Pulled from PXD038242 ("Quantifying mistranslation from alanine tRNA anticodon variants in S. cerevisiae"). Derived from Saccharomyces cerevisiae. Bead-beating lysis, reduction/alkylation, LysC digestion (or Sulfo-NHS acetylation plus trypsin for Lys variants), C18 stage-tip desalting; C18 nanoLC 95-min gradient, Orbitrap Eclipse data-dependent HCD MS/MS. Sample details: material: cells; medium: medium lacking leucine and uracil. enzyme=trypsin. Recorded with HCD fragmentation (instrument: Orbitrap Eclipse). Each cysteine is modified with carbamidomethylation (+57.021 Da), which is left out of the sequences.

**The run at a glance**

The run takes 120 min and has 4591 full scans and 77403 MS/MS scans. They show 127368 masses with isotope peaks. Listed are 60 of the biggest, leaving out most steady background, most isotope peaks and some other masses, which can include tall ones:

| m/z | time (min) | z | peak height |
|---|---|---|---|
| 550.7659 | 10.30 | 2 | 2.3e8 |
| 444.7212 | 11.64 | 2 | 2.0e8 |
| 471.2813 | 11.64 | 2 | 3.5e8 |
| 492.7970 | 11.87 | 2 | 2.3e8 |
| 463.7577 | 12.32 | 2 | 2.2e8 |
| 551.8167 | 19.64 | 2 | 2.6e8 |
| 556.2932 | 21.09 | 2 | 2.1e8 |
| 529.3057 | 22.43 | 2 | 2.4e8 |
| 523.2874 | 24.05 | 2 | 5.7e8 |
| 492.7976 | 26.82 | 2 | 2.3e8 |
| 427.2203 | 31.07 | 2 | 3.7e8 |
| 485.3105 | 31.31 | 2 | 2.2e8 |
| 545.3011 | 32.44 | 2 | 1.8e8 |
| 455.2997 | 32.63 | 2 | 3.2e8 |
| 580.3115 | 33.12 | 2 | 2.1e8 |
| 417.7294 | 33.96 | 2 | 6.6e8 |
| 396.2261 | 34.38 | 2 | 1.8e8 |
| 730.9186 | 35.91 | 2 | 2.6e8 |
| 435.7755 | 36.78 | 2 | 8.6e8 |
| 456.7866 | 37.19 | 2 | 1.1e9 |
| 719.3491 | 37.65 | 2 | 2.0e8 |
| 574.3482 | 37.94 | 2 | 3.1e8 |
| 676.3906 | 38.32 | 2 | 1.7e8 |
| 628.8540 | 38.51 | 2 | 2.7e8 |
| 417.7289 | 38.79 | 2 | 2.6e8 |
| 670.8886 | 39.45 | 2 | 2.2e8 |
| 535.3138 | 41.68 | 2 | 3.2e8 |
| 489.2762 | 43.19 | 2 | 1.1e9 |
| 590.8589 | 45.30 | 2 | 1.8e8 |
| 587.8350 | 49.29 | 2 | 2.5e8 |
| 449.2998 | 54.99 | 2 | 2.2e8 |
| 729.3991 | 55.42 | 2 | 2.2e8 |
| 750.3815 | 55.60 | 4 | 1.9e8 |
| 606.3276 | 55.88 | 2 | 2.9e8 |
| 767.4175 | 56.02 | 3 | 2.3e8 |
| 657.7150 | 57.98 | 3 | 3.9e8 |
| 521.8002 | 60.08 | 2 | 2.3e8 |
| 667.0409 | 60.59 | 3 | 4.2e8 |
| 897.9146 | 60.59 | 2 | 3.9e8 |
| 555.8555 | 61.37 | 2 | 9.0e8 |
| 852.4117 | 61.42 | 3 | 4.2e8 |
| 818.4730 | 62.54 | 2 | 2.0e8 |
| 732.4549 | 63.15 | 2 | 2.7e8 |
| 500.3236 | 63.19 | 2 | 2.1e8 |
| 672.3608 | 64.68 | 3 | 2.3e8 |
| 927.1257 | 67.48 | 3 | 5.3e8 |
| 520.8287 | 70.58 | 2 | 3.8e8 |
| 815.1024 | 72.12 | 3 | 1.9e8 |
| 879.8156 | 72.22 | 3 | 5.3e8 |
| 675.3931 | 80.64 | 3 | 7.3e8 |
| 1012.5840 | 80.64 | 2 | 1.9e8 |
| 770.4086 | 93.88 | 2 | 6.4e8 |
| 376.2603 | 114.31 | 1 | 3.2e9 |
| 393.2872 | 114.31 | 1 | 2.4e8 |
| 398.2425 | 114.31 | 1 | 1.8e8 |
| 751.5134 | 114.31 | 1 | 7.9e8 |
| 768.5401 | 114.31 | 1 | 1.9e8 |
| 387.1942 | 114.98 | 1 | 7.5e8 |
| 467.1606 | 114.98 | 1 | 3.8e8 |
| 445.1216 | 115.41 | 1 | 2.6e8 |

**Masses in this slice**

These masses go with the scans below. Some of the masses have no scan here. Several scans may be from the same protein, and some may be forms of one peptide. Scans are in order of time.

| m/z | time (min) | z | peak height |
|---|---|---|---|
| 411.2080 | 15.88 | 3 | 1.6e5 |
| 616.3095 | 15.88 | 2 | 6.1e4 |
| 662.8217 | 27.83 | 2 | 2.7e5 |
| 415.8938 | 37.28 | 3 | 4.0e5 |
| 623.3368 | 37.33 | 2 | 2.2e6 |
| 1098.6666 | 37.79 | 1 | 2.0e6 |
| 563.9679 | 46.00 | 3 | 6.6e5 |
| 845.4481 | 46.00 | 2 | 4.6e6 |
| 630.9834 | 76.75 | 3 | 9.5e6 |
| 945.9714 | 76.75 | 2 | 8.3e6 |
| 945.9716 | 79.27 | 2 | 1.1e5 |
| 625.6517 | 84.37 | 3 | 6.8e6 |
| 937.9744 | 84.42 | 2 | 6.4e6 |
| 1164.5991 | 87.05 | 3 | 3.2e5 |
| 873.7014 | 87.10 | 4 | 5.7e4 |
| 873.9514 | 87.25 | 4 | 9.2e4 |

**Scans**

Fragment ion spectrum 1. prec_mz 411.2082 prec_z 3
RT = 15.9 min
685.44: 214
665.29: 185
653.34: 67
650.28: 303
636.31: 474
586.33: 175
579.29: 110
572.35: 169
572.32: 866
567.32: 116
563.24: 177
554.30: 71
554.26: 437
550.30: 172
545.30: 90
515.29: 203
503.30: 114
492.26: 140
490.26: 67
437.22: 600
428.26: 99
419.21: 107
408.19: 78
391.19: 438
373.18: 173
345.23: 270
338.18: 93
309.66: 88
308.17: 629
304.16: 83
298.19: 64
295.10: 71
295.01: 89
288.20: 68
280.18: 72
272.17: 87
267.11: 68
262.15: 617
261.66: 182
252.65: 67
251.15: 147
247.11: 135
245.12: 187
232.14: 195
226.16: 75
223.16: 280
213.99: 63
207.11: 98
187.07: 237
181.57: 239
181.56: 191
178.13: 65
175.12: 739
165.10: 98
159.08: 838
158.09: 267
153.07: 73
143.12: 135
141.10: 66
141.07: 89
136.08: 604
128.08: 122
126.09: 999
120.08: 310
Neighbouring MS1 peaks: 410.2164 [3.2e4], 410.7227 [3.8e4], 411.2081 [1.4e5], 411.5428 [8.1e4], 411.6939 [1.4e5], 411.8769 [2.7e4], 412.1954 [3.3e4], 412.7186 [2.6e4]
Marked peaks: 175.12 [y1]; 262.15 [y2]; 391.19 [y3]; 554.26 [y4]; 308.17 [b2]; 437.22 [b3]; 550.30 [b4]; 158.09 [y1-NH3]; 245.12 [y2-NH3]; 373.18 [y3-H2O]; 665.29 [y5-NH3]; 419.21 [b3-H2O]; 143.12 [a1]; 280.18 [a2]; 126.09 [imm K(ac)-NH3]; 136.08 [imm Y]
Match: K[Acetyl]HELQYESR
Confidence: very high, 98%
Apparently also in the isolation window: DAGSM[Oxidation]LGR (2+, m/z 411.69): 187.07 [b2]; 232.14 [y2]; 345.23 [y3]; 492.26 [y4]; 579.29 [y5]; 636.31 [y6]

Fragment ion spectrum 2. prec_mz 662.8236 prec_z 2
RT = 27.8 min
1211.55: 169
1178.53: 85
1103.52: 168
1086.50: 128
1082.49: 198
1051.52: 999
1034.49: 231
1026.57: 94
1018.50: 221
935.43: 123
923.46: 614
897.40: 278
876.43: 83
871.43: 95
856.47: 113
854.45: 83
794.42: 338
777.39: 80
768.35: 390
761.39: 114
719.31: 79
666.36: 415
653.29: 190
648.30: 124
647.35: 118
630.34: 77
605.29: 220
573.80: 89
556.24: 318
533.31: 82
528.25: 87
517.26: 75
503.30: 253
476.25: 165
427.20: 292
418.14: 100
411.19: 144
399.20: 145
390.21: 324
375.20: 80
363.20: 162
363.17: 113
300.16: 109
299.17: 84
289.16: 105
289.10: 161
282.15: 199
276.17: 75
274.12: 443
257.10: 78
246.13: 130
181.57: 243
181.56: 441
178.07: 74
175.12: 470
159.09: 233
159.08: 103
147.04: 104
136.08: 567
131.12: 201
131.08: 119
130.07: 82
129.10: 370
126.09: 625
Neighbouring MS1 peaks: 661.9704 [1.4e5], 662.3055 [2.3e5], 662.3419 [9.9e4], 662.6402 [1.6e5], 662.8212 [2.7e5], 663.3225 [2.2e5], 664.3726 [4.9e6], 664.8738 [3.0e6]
Marked peaks: 175.12 [y1]; 289.16 [y2]; 390.21 [y3]; 503.30 [y4]; 666.36 [y5]; 794.42 [y6]; 923.46 [y7]; 1051.52 [y8]; 1211.55 [y9]; 274.12 [b2]; 935.43 [b7]; 777.39 [y6-NH3]; 1034.49 [y8-NH3]; 517.26 [y8-H2O²⁺]; 246.13 [a2]; 289.10 [int. CQ]; 418.14 [int. CQE]; 136.08 [imm Y]
Match: ICQEQYLTNR
Confidence: very high, 99%

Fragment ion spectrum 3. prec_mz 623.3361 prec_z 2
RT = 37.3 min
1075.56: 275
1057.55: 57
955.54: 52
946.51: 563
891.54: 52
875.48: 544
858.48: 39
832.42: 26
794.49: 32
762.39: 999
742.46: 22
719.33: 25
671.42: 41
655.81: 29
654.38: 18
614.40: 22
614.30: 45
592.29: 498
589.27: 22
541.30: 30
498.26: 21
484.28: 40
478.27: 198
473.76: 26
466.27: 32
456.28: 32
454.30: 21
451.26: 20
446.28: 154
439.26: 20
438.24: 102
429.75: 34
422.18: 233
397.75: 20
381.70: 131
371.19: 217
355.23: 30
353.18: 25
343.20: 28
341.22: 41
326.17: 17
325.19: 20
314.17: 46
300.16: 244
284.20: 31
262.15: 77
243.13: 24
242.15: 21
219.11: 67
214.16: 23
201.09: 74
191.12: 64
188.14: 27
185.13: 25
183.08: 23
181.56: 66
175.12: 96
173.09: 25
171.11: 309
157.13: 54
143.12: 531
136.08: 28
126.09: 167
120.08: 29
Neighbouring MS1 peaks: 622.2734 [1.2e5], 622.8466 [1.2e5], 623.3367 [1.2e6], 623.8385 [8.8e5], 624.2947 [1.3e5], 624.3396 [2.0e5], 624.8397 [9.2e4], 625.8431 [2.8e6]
Marked peaks: 175.12 [y1]; 262.15 [y2]; 422.18 [y3]; 592.29 [y4]; 762.39 [y5]; 381.70 [y5²⁺]; 875.48 [y6]; 438.24 [y6²⁺]; 946.51 [y7]; 473.76 [y7²⁺]; 1075.56 [y8]; 171.11 [b2]; 300.16 [b3]; 371.19 [b4]; 484.28 [b5]; 654.38 [b6]; 1057.55 [y8-H2O]; 353.18 [b4-H2O]; 466.27 [b5-H2O]; 143.12 [a2]; 343.20 [a4]; 456.28 [a5]; 157.13 [int. AI-CO]; 173.09 [int. EA-CO]; 183.08 [int. EA-H2O]; 185.13 [int. AI]; 201.09 [int. EA]; 243.13 [int. LE]; 284.20 [int. IK[Acetyl]]; 314.17 [int. LEA]; 341.22 [int. K[Acetyl]K[Acetyl]]; 355.23 [int. AIK[Acetyl]]; 454.30 [int. IK[Acetyl]K[Acetyl]]; 126.09 [imm K(ac)-NH3]
Match: GLEAIK[Acetyl]K[Acetyl]CSR
Confidence: high, 90%

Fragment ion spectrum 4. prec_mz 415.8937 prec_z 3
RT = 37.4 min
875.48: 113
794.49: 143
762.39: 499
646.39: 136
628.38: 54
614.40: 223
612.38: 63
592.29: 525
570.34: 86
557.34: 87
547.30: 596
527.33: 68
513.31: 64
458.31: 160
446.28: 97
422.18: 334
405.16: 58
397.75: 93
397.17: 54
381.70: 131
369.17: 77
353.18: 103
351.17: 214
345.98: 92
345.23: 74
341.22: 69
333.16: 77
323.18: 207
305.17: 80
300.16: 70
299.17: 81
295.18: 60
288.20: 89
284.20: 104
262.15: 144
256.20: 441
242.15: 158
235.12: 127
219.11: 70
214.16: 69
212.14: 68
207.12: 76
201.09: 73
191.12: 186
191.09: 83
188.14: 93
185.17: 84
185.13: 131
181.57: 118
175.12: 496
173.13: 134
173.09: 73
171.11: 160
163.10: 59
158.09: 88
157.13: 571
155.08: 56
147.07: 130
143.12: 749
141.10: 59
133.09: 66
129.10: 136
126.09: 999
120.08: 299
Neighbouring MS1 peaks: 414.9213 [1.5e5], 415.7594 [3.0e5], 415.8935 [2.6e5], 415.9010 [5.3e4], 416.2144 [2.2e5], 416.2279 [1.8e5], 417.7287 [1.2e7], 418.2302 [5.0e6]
Same neutral mass as scan 3, at another charge and at about the same time. The peaks in common include that scan's b3, y1, y2, y3, y4, y5, y5²⁺ and y6.
Marked peaks: 175.12 [y1]; 262.15 [y2]; 422.18 [y3]; 592.29 [y4]; 762.39 [y5]; 381.70 [y5²⁺]; 875.48 [y6]; 171.11 [b2]; 300.16 [b3]; 158.09 [y1-NH3]; 405.16 [y3-NH3]; 353.18 [b4-H2O]; 143.12 [a2]; 126.09 [imm K(ac)-NH3]
Match: GLEAIK[Acetyl]K[Acetyl]CSR
Confidence: high, 90%

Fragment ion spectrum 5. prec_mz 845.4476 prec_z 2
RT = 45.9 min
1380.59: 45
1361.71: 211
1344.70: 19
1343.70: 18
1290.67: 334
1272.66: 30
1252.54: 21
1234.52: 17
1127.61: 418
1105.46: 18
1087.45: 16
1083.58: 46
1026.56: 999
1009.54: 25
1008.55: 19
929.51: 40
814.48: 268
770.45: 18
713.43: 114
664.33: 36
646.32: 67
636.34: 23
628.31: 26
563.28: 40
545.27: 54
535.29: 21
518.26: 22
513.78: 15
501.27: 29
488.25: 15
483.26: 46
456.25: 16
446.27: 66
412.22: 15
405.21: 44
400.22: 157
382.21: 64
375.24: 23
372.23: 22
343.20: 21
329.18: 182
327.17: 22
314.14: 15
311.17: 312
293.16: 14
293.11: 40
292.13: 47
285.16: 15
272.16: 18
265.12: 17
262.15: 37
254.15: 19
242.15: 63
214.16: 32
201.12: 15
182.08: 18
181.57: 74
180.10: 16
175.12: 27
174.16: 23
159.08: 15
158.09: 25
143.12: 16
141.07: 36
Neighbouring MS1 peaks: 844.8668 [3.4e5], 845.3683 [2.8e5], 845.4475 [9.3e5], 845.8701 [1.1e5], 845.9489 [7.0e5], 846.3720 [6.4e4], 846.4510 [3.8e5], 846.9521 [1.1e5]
Marked peaks: 175.12 [y1]; 262.15 [y2]; 375.24 [y3]; 446.27 [y4]; 713.43 [y7]; 814.48 [y8]; 929.51 [y9]; 1026.56 [y10]; 513.78 [y10²⁺]; 1127.61 [y11]; 1290.67 [y12]; 1361.71 [y13]; 159.08 [b2]; 329.18 [b3]; 400.22 [b4]; 563.28 [b5]; 664.33 [b6]; 158.09 [y1-NH3]; 456.25 [y9-H2O²⁺]; 1008.55 [y10-H2O]; 1009.54 [y10-NH3]; 1272.66 [y12-H2O]; 1343.70 [y13-H2O]; 141.07 [b2-H2O]; 311.17 [b3-H2O]; 382.21 [b4-H2O]; 545.27 [b5-H2O]; 646.32 [b6-H2O]; 372.23 [a4]; 535.29 [a5]; 636.34 [a6]; 201.12 [int. IS]; 214.16 [int. K[Acetyl]A-CO]; 242.15 [int. K[Acetyl]A]; 254.15 [int. TK[Acetyl]-H2O]; 265.12 [int. YT]; 272.16 [int. TK[Acetyl]]; 314.14 [int. TPD]; 343.20 [int. TK[Acetyl]A]; 405.21 [int. K[Acetyl]AY]; 143.12 [imm K(ac)]; 1344.70 [y13-H2O+i]
Match: GTK[Acetyl]AYTPDTPAVAISR
Confidence: very high, 99%

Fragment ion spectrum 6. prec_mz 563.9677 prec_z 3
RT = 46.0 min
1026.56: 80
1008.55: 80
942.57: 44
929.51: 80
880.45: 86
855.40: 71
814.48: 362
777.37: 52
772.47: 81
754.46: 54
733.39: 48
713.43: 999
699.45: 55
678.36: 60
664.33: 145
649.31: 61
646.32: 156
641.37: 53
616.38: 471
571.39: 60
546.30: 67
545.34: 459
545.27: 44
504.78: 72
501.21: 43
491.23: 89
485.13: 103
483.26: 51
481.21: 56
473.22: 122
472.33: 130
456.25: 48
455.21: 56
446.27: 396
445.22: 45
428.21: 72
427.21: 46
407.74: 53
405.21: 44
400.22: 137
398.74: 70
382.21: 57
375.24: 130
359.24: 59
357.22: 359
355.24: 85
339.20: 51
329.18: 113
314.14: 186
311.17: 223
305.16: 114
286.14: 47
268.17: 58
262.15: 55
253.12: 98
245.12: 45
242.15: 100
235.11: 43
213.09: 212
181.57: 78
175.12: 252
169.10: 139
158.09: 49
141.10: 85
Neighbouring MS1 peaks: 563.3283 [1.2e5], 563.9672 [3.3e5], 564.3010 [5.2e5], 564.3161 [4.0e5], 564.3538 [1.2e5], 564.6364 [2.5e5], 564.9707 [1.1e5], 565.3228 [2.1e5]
The same neutral mass as scan 5, at another charge and at about the same time. Recurring here: that scan's y1, y2, y3, y4, y7, y8, y9 and y10.
Marked peaks: 175.12 [y1]; 262.15 [y2]; 375.24 [y3]; 446.27 [y4]; 545.34 [y5]; 616.38 [y6]; 713.43 [y7]; 357.22 [y7²⁺]; 814.48 [y8]; 407.74 [y8²⁺]; 929.51 [y9]; 1026.56 [y10]; 329.18 [b3]; 400.22 [b4]; 664.33 [b6]; 158.09 [y1-NH3]; 245.12 [y2-NH3]; 398.74 [y8-H2O²⁺]; 456.25 [y9-H2O²⁺]; 1008.55 [y10-H2O]; 504.78 [y10-H2O²⁺]; 311.17 [b3-H2O]; 382.21 [b4-H2O]; 545.27 [b5-H2O]; 646.32 [b6-H2O]; 141.10 [int. PA-CO]; 169.10 [int. PA]; 213.09 [int. PD]; 235.11 [int. AY]; 242.15 [int. K[Acetyl]A]; 268.17 [int. PAV]; 314.14 [int. TPD]; 339.20 [int. PAVA]; 355.24 [int. AVAI]; 405.21 [int. K[Acetyl]AY]
Match: GTK[Acetyl]AYTPDTPAVAISR
Confidence: high, 90%
Competing matches: [Acetyl]-GTKAYTPDTPAVAISR [very low, 10%]
Too few site-determining ions to place the modification firmly.

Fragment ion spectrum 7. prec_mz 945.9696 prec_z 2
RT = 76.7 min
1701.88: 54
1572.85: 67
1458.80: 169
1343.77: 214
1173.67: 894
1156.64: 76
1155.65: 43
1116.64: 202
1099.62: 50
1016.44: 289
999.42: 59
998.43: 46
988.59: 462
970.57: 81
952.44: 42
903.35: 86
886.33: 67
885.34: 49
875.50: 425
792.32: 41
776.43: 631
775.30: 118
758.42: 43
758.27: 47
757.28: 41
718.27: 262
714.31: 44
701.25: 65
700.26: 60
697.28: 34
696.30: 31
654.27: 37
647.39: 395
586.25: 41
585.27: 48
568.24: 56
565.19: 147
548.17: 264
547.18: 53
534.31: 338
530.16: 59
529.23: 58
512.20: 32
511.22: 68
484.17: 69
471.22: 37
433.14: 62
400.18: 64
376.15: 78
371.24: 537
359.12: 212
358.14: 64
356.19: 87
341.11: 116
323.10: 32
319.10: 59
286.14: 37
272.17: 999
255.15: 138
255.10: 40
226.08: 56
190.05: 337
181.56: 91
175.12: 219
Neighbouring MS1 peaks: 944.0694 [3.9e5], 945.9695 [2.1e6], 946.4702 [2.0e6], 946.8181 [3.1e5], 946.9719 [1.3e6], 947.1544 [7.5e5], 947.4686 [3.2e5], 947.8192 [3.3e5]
Marked peaks: 175.12 [y1]; 272.17 [y2]; 371.24 [y3]; 534.31 [y4]; 647.39 [y5]; 776.43 [y6]; 875.50 [y7]; 988.59 [y8]; 1116.64 [y9]; 1173.67 [y10]; 1343.77 [y11]; 1458.80 [y12]; 1572.85 [y13]; 1701.88 [y14]; 190.05 [b1]; 319.10 [b2]; 433.14 [b3]; 548.17 [b4]; 718.27 [b5]; 775.30 [b6]; 903.35 [b7]; 1016.44 [b8]; 255.15 [y2-NH3]; 758.42 [y6-H2O]; 970.57 [y8-H2O]; 1099.62 [y9-NH3]; 1155.65 [y10-H2O]; 1156.64 [y10-NH3]; 255.10 [b2-CH4SO]; 484.17 [b4-CH4SO]; 530.16 [b4-H2O]; 654.27 [b5-CH4SO]; 700.26 [b5-H2O]; 701.25 [b5-NH3]; 757.28 [b6-H2O]; 758.27 [b6-NH3]; 885.34 [b7-H2O]; 886.33 [b7-NH3]; 952.44 [b8-CH4SO]; 998.43 [b8-H2O]; 999.42 [b8-NH3]; 286.14 [int. DK[Acetyl]]; 341.11 [int. END-H2O]; 356.19 [int. K[Acetyl]GQ]; 359.12 [int. END]; 400.18 [int. NDK[Acetyl]]; 471.22 [int. DK[Acetyl]GQ]; 529.23 [int. ENDK[Acetyl]]
Match: [Acetyl]-M[Oxidation]ENDK[Acetyl]GQLVELYVPR
Confidence: very high, 99%

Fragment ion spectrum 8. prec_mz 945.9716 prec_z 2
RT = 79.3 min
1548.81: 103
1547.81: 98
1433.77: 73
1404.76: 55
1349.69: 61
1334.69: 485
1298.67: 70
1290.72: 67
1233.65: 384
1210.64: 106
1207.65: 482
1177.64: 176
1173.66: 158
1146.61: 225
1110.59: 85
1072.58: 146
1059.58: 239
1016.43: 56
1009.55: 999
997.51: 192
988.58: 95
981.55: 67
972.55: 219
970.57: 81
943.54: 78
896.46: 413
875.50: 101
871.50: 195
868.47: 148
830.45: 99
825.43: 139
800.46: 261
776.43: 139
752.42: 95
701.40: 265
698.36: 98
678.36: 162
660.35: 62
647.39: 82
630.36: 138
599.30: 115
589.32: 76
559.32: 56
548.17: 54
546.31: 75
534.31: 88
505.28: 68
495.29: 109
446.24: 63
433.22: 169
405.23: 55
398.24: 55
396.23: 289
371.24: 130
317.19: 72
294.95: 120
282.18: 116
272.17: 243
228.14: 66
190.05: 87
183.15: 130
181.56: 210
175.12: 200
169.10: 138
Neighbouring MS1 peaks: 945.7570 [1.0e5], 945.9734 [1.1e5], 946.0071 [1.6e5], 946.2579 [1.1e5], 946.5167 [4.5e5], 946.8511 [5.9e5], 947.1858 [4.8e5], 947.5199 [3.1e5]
Same precursor as scan 7, but 3 min later. Shared peaks include scan 7's y2, y3, y4, y5, y6, y7, y8 and y10.
Marked peaks: 175.12 [y1]; 272.17 [y2]; 371.24 [y3]; 534.31 [y4]; 647.39 [y5]; 776.43 [y6]; 875.50 [y7]; 988.58 [y8]; 1173.66 [y10]; 190.05 [b1]; 548.17 [b4]; 1016.43 [b8]; 630.36 [y5-NH3]; 970.57 [y8-H2O]
Match: [Acetyl]-M[Oxidation]ENDK[Acetyl]GQLVELYVPR
Confidence: very high, 99%

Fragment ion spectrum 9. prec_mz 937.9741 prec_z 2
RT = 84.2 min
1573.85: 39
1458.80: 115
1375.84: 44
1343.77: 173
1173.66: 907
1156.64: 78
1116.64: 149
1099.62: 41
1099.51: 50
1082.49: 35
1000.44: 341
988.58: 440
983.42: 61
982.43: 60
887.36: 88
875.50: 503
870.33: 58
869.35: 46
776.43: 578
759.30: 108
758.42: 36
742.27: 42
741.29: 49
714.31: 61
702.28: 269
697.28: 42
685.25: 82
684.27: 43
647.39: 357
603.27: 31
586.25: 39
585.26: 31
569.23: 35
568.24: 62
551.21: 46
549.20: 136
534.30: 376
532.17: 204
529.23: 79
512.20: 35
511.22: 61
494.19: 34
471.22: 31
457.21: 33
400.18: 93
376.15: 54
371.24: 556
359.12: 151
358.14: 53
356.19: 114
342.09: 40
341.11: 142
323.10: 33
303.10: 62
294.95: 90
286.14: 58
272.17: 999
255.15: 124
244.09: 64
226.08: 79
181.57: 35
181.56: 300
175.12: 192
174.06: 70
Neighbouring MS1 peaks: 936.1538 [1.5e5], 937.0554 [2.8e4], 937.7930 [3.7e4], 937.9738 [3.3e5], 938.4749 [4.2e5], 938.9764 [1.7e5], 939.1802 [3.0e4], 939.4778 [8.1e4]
Compared with scan 7, the neutral mass is about 15.99 Da lighter. Recurring here: scan 7's y5, y6, y7, y8, y9, y10, y11 and y12. Moved by the same mass: scan 7's b1 to 174.06, b2 to 303.10, b4 to 532.17, b5 to 702.28, b6 to 759.30.
Marked peaks: 175.12 [y1]; 272.17 [y2]; 371.24 [y3]; 534.30 [y4]; 647.39 [y5]; 776.43 [y6]; 875.50 [y7]; 988.58 [y8]; 1116.64 [y9]; 1173.66 [y10]; 1343.77 [y11]; 1458.80 [y12]; 174.06 [b1]; 303.10 [b2]; 532.17 [b4]; 702.28 [b5]; 759.30 [b6]; 887.36 [b7]; 1000.44 [b8]; 1099.51 [b9]; 255.15 [y2-NH3]; 758.42 [y6-H2O]; 1099.62 [y9-NH3]; 1156.64 [y10-NH3]; 684.27 [b5-H2O]; 685.25 [b5-NH3]; 741.29 [b6-H2O]; 742.27 [b6-NH3]; 869.35 [b7-H2O]; 870.33 [b7-NH3]; 982.43 [b8-H2O]; 983.42 [b8-NH3]; 1082.49 [b9-NH3]; 226.08 [int. EN-H2O]; 244.09 [int. EN]; 286.14 [int. DK[Acetyl]]; 341.11 [int. END-H2O]; 356.19 [int. K[Acetyl]GQ]; 359.12 [int. END]; 400.18 [int. NDK[Acetyl]]; 457.21 [int. NDK[Acetyl]G]; 471.22 [int. DK[Acetyl]GQ]; 529.23 [int. ENDK[Acetyl]]
Match: [Acetyl]-MENDK[Acetyl]GQLVELYVPR
Confidence: very high, 99%

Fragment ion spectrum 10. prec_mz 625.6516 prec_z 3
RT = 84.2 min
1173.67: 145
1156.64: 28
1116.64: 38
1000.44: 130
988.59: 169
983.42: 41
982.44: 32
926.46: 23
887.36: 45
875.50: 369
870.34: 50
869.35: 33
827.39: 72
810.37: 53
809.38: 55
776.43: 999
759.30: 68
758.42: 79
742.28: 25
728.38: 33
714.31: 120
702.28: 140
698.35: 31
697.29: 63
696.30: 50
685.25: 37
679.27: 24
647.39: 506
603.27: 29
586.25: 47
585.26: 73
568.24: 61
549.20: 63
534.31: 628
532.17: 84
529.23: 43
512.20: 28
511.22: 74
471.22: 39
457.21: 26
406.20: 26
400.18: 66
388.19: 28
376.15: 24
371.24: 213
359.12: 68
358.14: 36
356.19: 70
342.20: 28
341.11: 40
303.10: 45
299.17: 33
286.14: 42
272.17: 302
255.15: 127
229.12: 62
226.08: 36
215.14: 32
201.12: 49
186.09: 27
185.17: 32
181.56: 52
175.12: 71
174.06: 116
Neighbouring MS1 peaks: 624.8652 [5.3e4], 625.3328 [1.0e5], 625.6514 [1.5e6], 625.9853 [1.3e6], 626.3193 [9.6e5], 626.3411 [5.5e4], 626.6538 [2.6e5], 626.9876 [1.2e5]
Same neutral mass as scan 9, at another charge and at about the same time. Shared peaks include that scan's y3, y4, y5, y6, y7, y8, y9 and y10.
Marked peaks: 175.12 [y1]; 272.17 [y2]; 371.24 [y3]; 534.31 [y4]; 647.39 [y5]; 776.43 [y6]; 875.50 [y7]; 988.59 [y8]; 1116.64 [y9]; 1173.67 [y10]; 174.06 [b1]; 303.10 [b2]; 532.17 [b4]; 702.28 [b5]; 759.30 [b6]; 887.36 [b7]; 1000.44 [b8]; 255.15 [y2-NH3]; 758.42 [y6-H2O]; 1156.64 [y10-NH3]; 685.25 [b5-NH3]; 742.28 [b6-NH3]; 869.35 [b7-H2O]; 870.34 [b7-NH3]; 982.44 [b8-H2O]; 983.42 [b8-NH3]; 186.09 [int. GQ]; 201.12 [int. VE-CO]; 229.12 [int. VE]; 286.14 [int. DK[Acetyl]]; 299.17 [int. GQL]; 341.11 [int. END-H2O]; 342.20 [int. LVE]; 356.19 [int. K[Acetyl]GQ]; 359.12 [int. END]; 388.19 [int. ELY-H2O]; 400.18 [int. NDK[Acetyl]]; 406.20 [int. ELY]; 457.21 [int. NDK[Acetyl]G]; 471.22 [int. DK[Acetyl]GQ]; 529.23 [int. ENDK[Acetyl]]
Match: [Acetyl]-MENDK[Acetyl]GQLVELYVPR
Confidence: very high, 99%

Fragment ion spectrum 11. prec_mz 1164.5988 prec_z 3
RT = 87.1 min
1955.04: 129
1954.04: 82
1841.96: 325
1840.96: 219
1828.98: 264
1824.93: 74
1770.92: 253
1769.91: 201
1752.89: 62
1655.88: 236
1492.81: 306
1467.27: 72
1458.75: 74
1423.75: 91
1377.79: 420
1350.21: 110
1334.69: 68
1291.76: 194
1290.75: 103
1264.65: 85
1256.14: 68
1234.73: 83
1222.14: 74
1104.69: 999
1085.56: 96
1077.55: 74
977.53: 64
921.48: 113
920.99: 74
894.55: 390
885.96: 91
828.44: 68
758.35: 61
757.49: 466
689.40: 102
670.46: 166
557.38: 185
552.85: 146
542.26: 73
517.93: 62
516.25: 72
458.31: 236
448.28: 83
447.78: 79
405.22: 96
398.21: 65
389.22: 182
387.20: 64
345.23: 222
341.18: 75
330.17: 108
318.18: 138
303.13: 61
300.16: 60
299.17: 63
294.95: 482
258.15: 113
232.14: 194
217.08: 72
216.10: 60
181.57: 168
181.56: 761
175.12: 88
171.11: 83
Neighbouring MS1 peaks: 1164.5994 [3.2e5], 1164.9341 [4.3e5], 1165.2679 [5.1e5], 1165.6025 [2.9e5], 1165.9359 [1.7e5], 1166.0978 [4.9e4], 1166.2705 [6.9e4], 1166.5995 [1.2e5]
Marked peaks: 175.12 [y1]; 232.14 [y2]; 345.23 [y3]; 458.31 [y4]; 557.38 [y5]; 670.46 [y6]; 757.49 [y7]; 894.55 [y8]; 447.78 [y8²⁺]; 1104.69 [y10]; 552.85 [y10²⁺]; 1290.75 [y12]; 1377.79 [y13]; 689.40 [y13²⁺]; 1492.81 [y14]; 1655.88 [y15]; 828.44 [y15²⁺]; 1769.91 [y16]; 1840.96 [y17]; 920.99 [y17²⁺]; 1954.04 [y18]; 977.53 [y18²⁺]; 1085.56 [y20²⁺]; 1264.65 [y24²⁺]; 171.11 [b2]; 258.15 [b3]; 1752.89 [y16-NH3]; 1256.14 [y24-NH3²⁺]; 542.26 [b6-H2O]; 216.10 [int. SQ]; 217.08 [int. SE]; 299.17 [int. LAN]; 303.13 [int. SSQ]; 318.18 [int. FK[Acetyl]]; 330.17 [int. ISE]; 387.20 [int. SFK[Acetyl]-H2O]; 405.22 [int. SFK[Acetyl]]; 448.28 [y8²⁺+i]; 921.48 [y17²⁺+i]; 1770.92 [y16+i]; 1841.96 [y17+i]; 1955.04 [y18+i]
Match: LGSSSQSFK[Acetyl]SGTISELANYDSGEPLHSLVILGR
Confidence: very high, 99%

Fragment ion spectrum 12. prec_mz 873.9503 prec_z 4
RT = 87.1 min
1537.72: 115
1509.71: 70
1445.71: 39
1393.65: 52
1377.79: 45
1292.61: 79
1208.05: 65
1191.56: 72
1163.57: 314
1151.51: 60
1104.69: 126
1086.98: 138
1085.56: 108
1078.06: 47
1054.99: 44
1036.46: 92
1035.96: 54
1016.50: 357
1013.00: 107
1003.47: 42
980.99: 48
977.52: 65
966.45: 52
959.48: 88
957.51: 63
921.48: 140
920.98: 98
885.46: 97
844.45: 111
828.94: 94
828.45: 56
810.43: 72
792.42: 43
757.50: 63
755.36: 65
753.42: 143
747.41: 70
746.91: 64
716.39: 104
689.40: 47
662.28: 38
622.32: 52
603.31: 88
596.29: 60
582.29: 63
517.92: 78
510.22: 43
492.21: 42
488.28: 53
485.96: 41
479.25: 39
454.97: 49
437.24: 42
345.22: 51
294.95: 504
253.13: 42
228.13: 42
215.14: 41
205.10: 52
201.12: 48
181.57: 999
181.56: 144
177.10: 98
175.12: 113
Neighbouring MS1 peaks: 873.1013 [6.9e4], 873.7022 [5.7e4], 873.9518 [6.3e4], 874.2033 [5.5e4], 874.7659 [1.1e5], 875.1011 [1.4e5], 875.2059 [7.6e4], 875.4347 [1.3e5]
Marked peaks: 175.12 [y1]; 345.22 [y3]; 757.50 [y7]; 1104.69 [y10]; 1377.79 [y13]; 689.40 [y13²⁺]; 746.91 [y14²⁺]; 828.45 [y15²⁺]; 885.46 [y16²⁺]; 920.98 [y17²⁺]; 977.52 [y18²⁺]; 1085.56 [y20²⁺]; 1191.56 [b12-H2O]; 596.29 [b12-H2O²⁺]; 747.41 [y14²⁺+i]; 828.94 [y15²⁺+i]; 921.48 [y17²⁺+i]
Match: LGSSSQSFK[Acetyl]SGTISELANYDSGEPLHSLVILGR with an M+1 precursor
Confidence: high, 90%

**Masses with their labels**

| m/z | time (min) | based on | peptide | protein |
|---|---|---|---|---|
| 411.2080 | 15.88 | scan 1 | K[Acetyl]HELQYESR | BRL1 |
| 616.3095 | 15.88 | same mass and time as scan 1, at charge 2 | K[Acetyl]HELQYESR | BRL1 |
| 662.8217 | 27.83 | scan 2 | ICQEQYLTNR | BRL1 |
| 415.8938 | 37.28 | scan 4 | GLEAIK[Acetyl]K[Acetyl]CSR | DPH5 |
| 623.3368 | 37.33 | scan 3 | GLEAIK[Acetyl]K[Acetyl]CSR | DPH5 |
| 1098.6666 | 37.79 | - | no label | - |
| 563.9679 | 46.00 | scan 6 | GTK[Acetyl]AYTPDTPAVAISR (site uncertain) | DPH5 |
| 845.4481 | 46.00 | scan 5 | GTK[Acetyl]AYTPDTPAVAISR | DPH5 |
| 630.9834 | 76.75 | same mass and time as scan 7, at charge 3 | [Acetyl]-M[Oxidation]ENDK[Acetyl]GQLVELYVPR | RPS21A (or a close relative) |
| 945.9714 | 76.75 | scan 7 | [Acetyl]-M[Oxidation]ENDK[Acetyl]GQLVELYVPR | RPS21A (or a close relative) |
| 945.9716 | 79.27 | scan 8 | [Acetyl]-M[Oxidation]ENDK[Acetyl]GQLVELYVPR | RPS21A (or a close relative) |
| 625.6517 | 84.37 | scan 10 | [Acetyl]-MENDK[Acetyl]GQLVELYVPR | RPS21A (or a close relative) |
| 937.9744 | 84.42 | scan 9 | [Acetyl]-MENDK[Acetyl]GQLVELYVPR | RPS21A (or a close relative) |
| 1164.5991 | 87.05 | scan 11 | LGSSSQSFK[Acetyl]SGTISELANYDSGEPLHSLVILGR | DPH5 |
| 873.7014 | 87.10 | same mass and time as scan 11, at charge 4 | LGSSSQSFK[Acetyl]SGTISELANYDSGEPLHSLVILGR | DPH5 |
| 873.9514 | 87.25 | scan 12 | LGSSSQSFK[Acetyl]SGTISELANYDSGEPLHSLVILGR with an M+1 precursor | DPH5 |

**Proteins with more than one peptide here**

- Scans 1 and 2: 2 peptides of Nucleus export protein BRL1 (BRL1, P38770). These scans cover residues 333-351 of its 471 residues.
- Scans 3, 4, 5, 6, 11 and 12: 3 peptides of Diphthine methyl ester synthase (DPH5, P32469). These scans cover residues 19-28 and 206-254 of its 300 residues.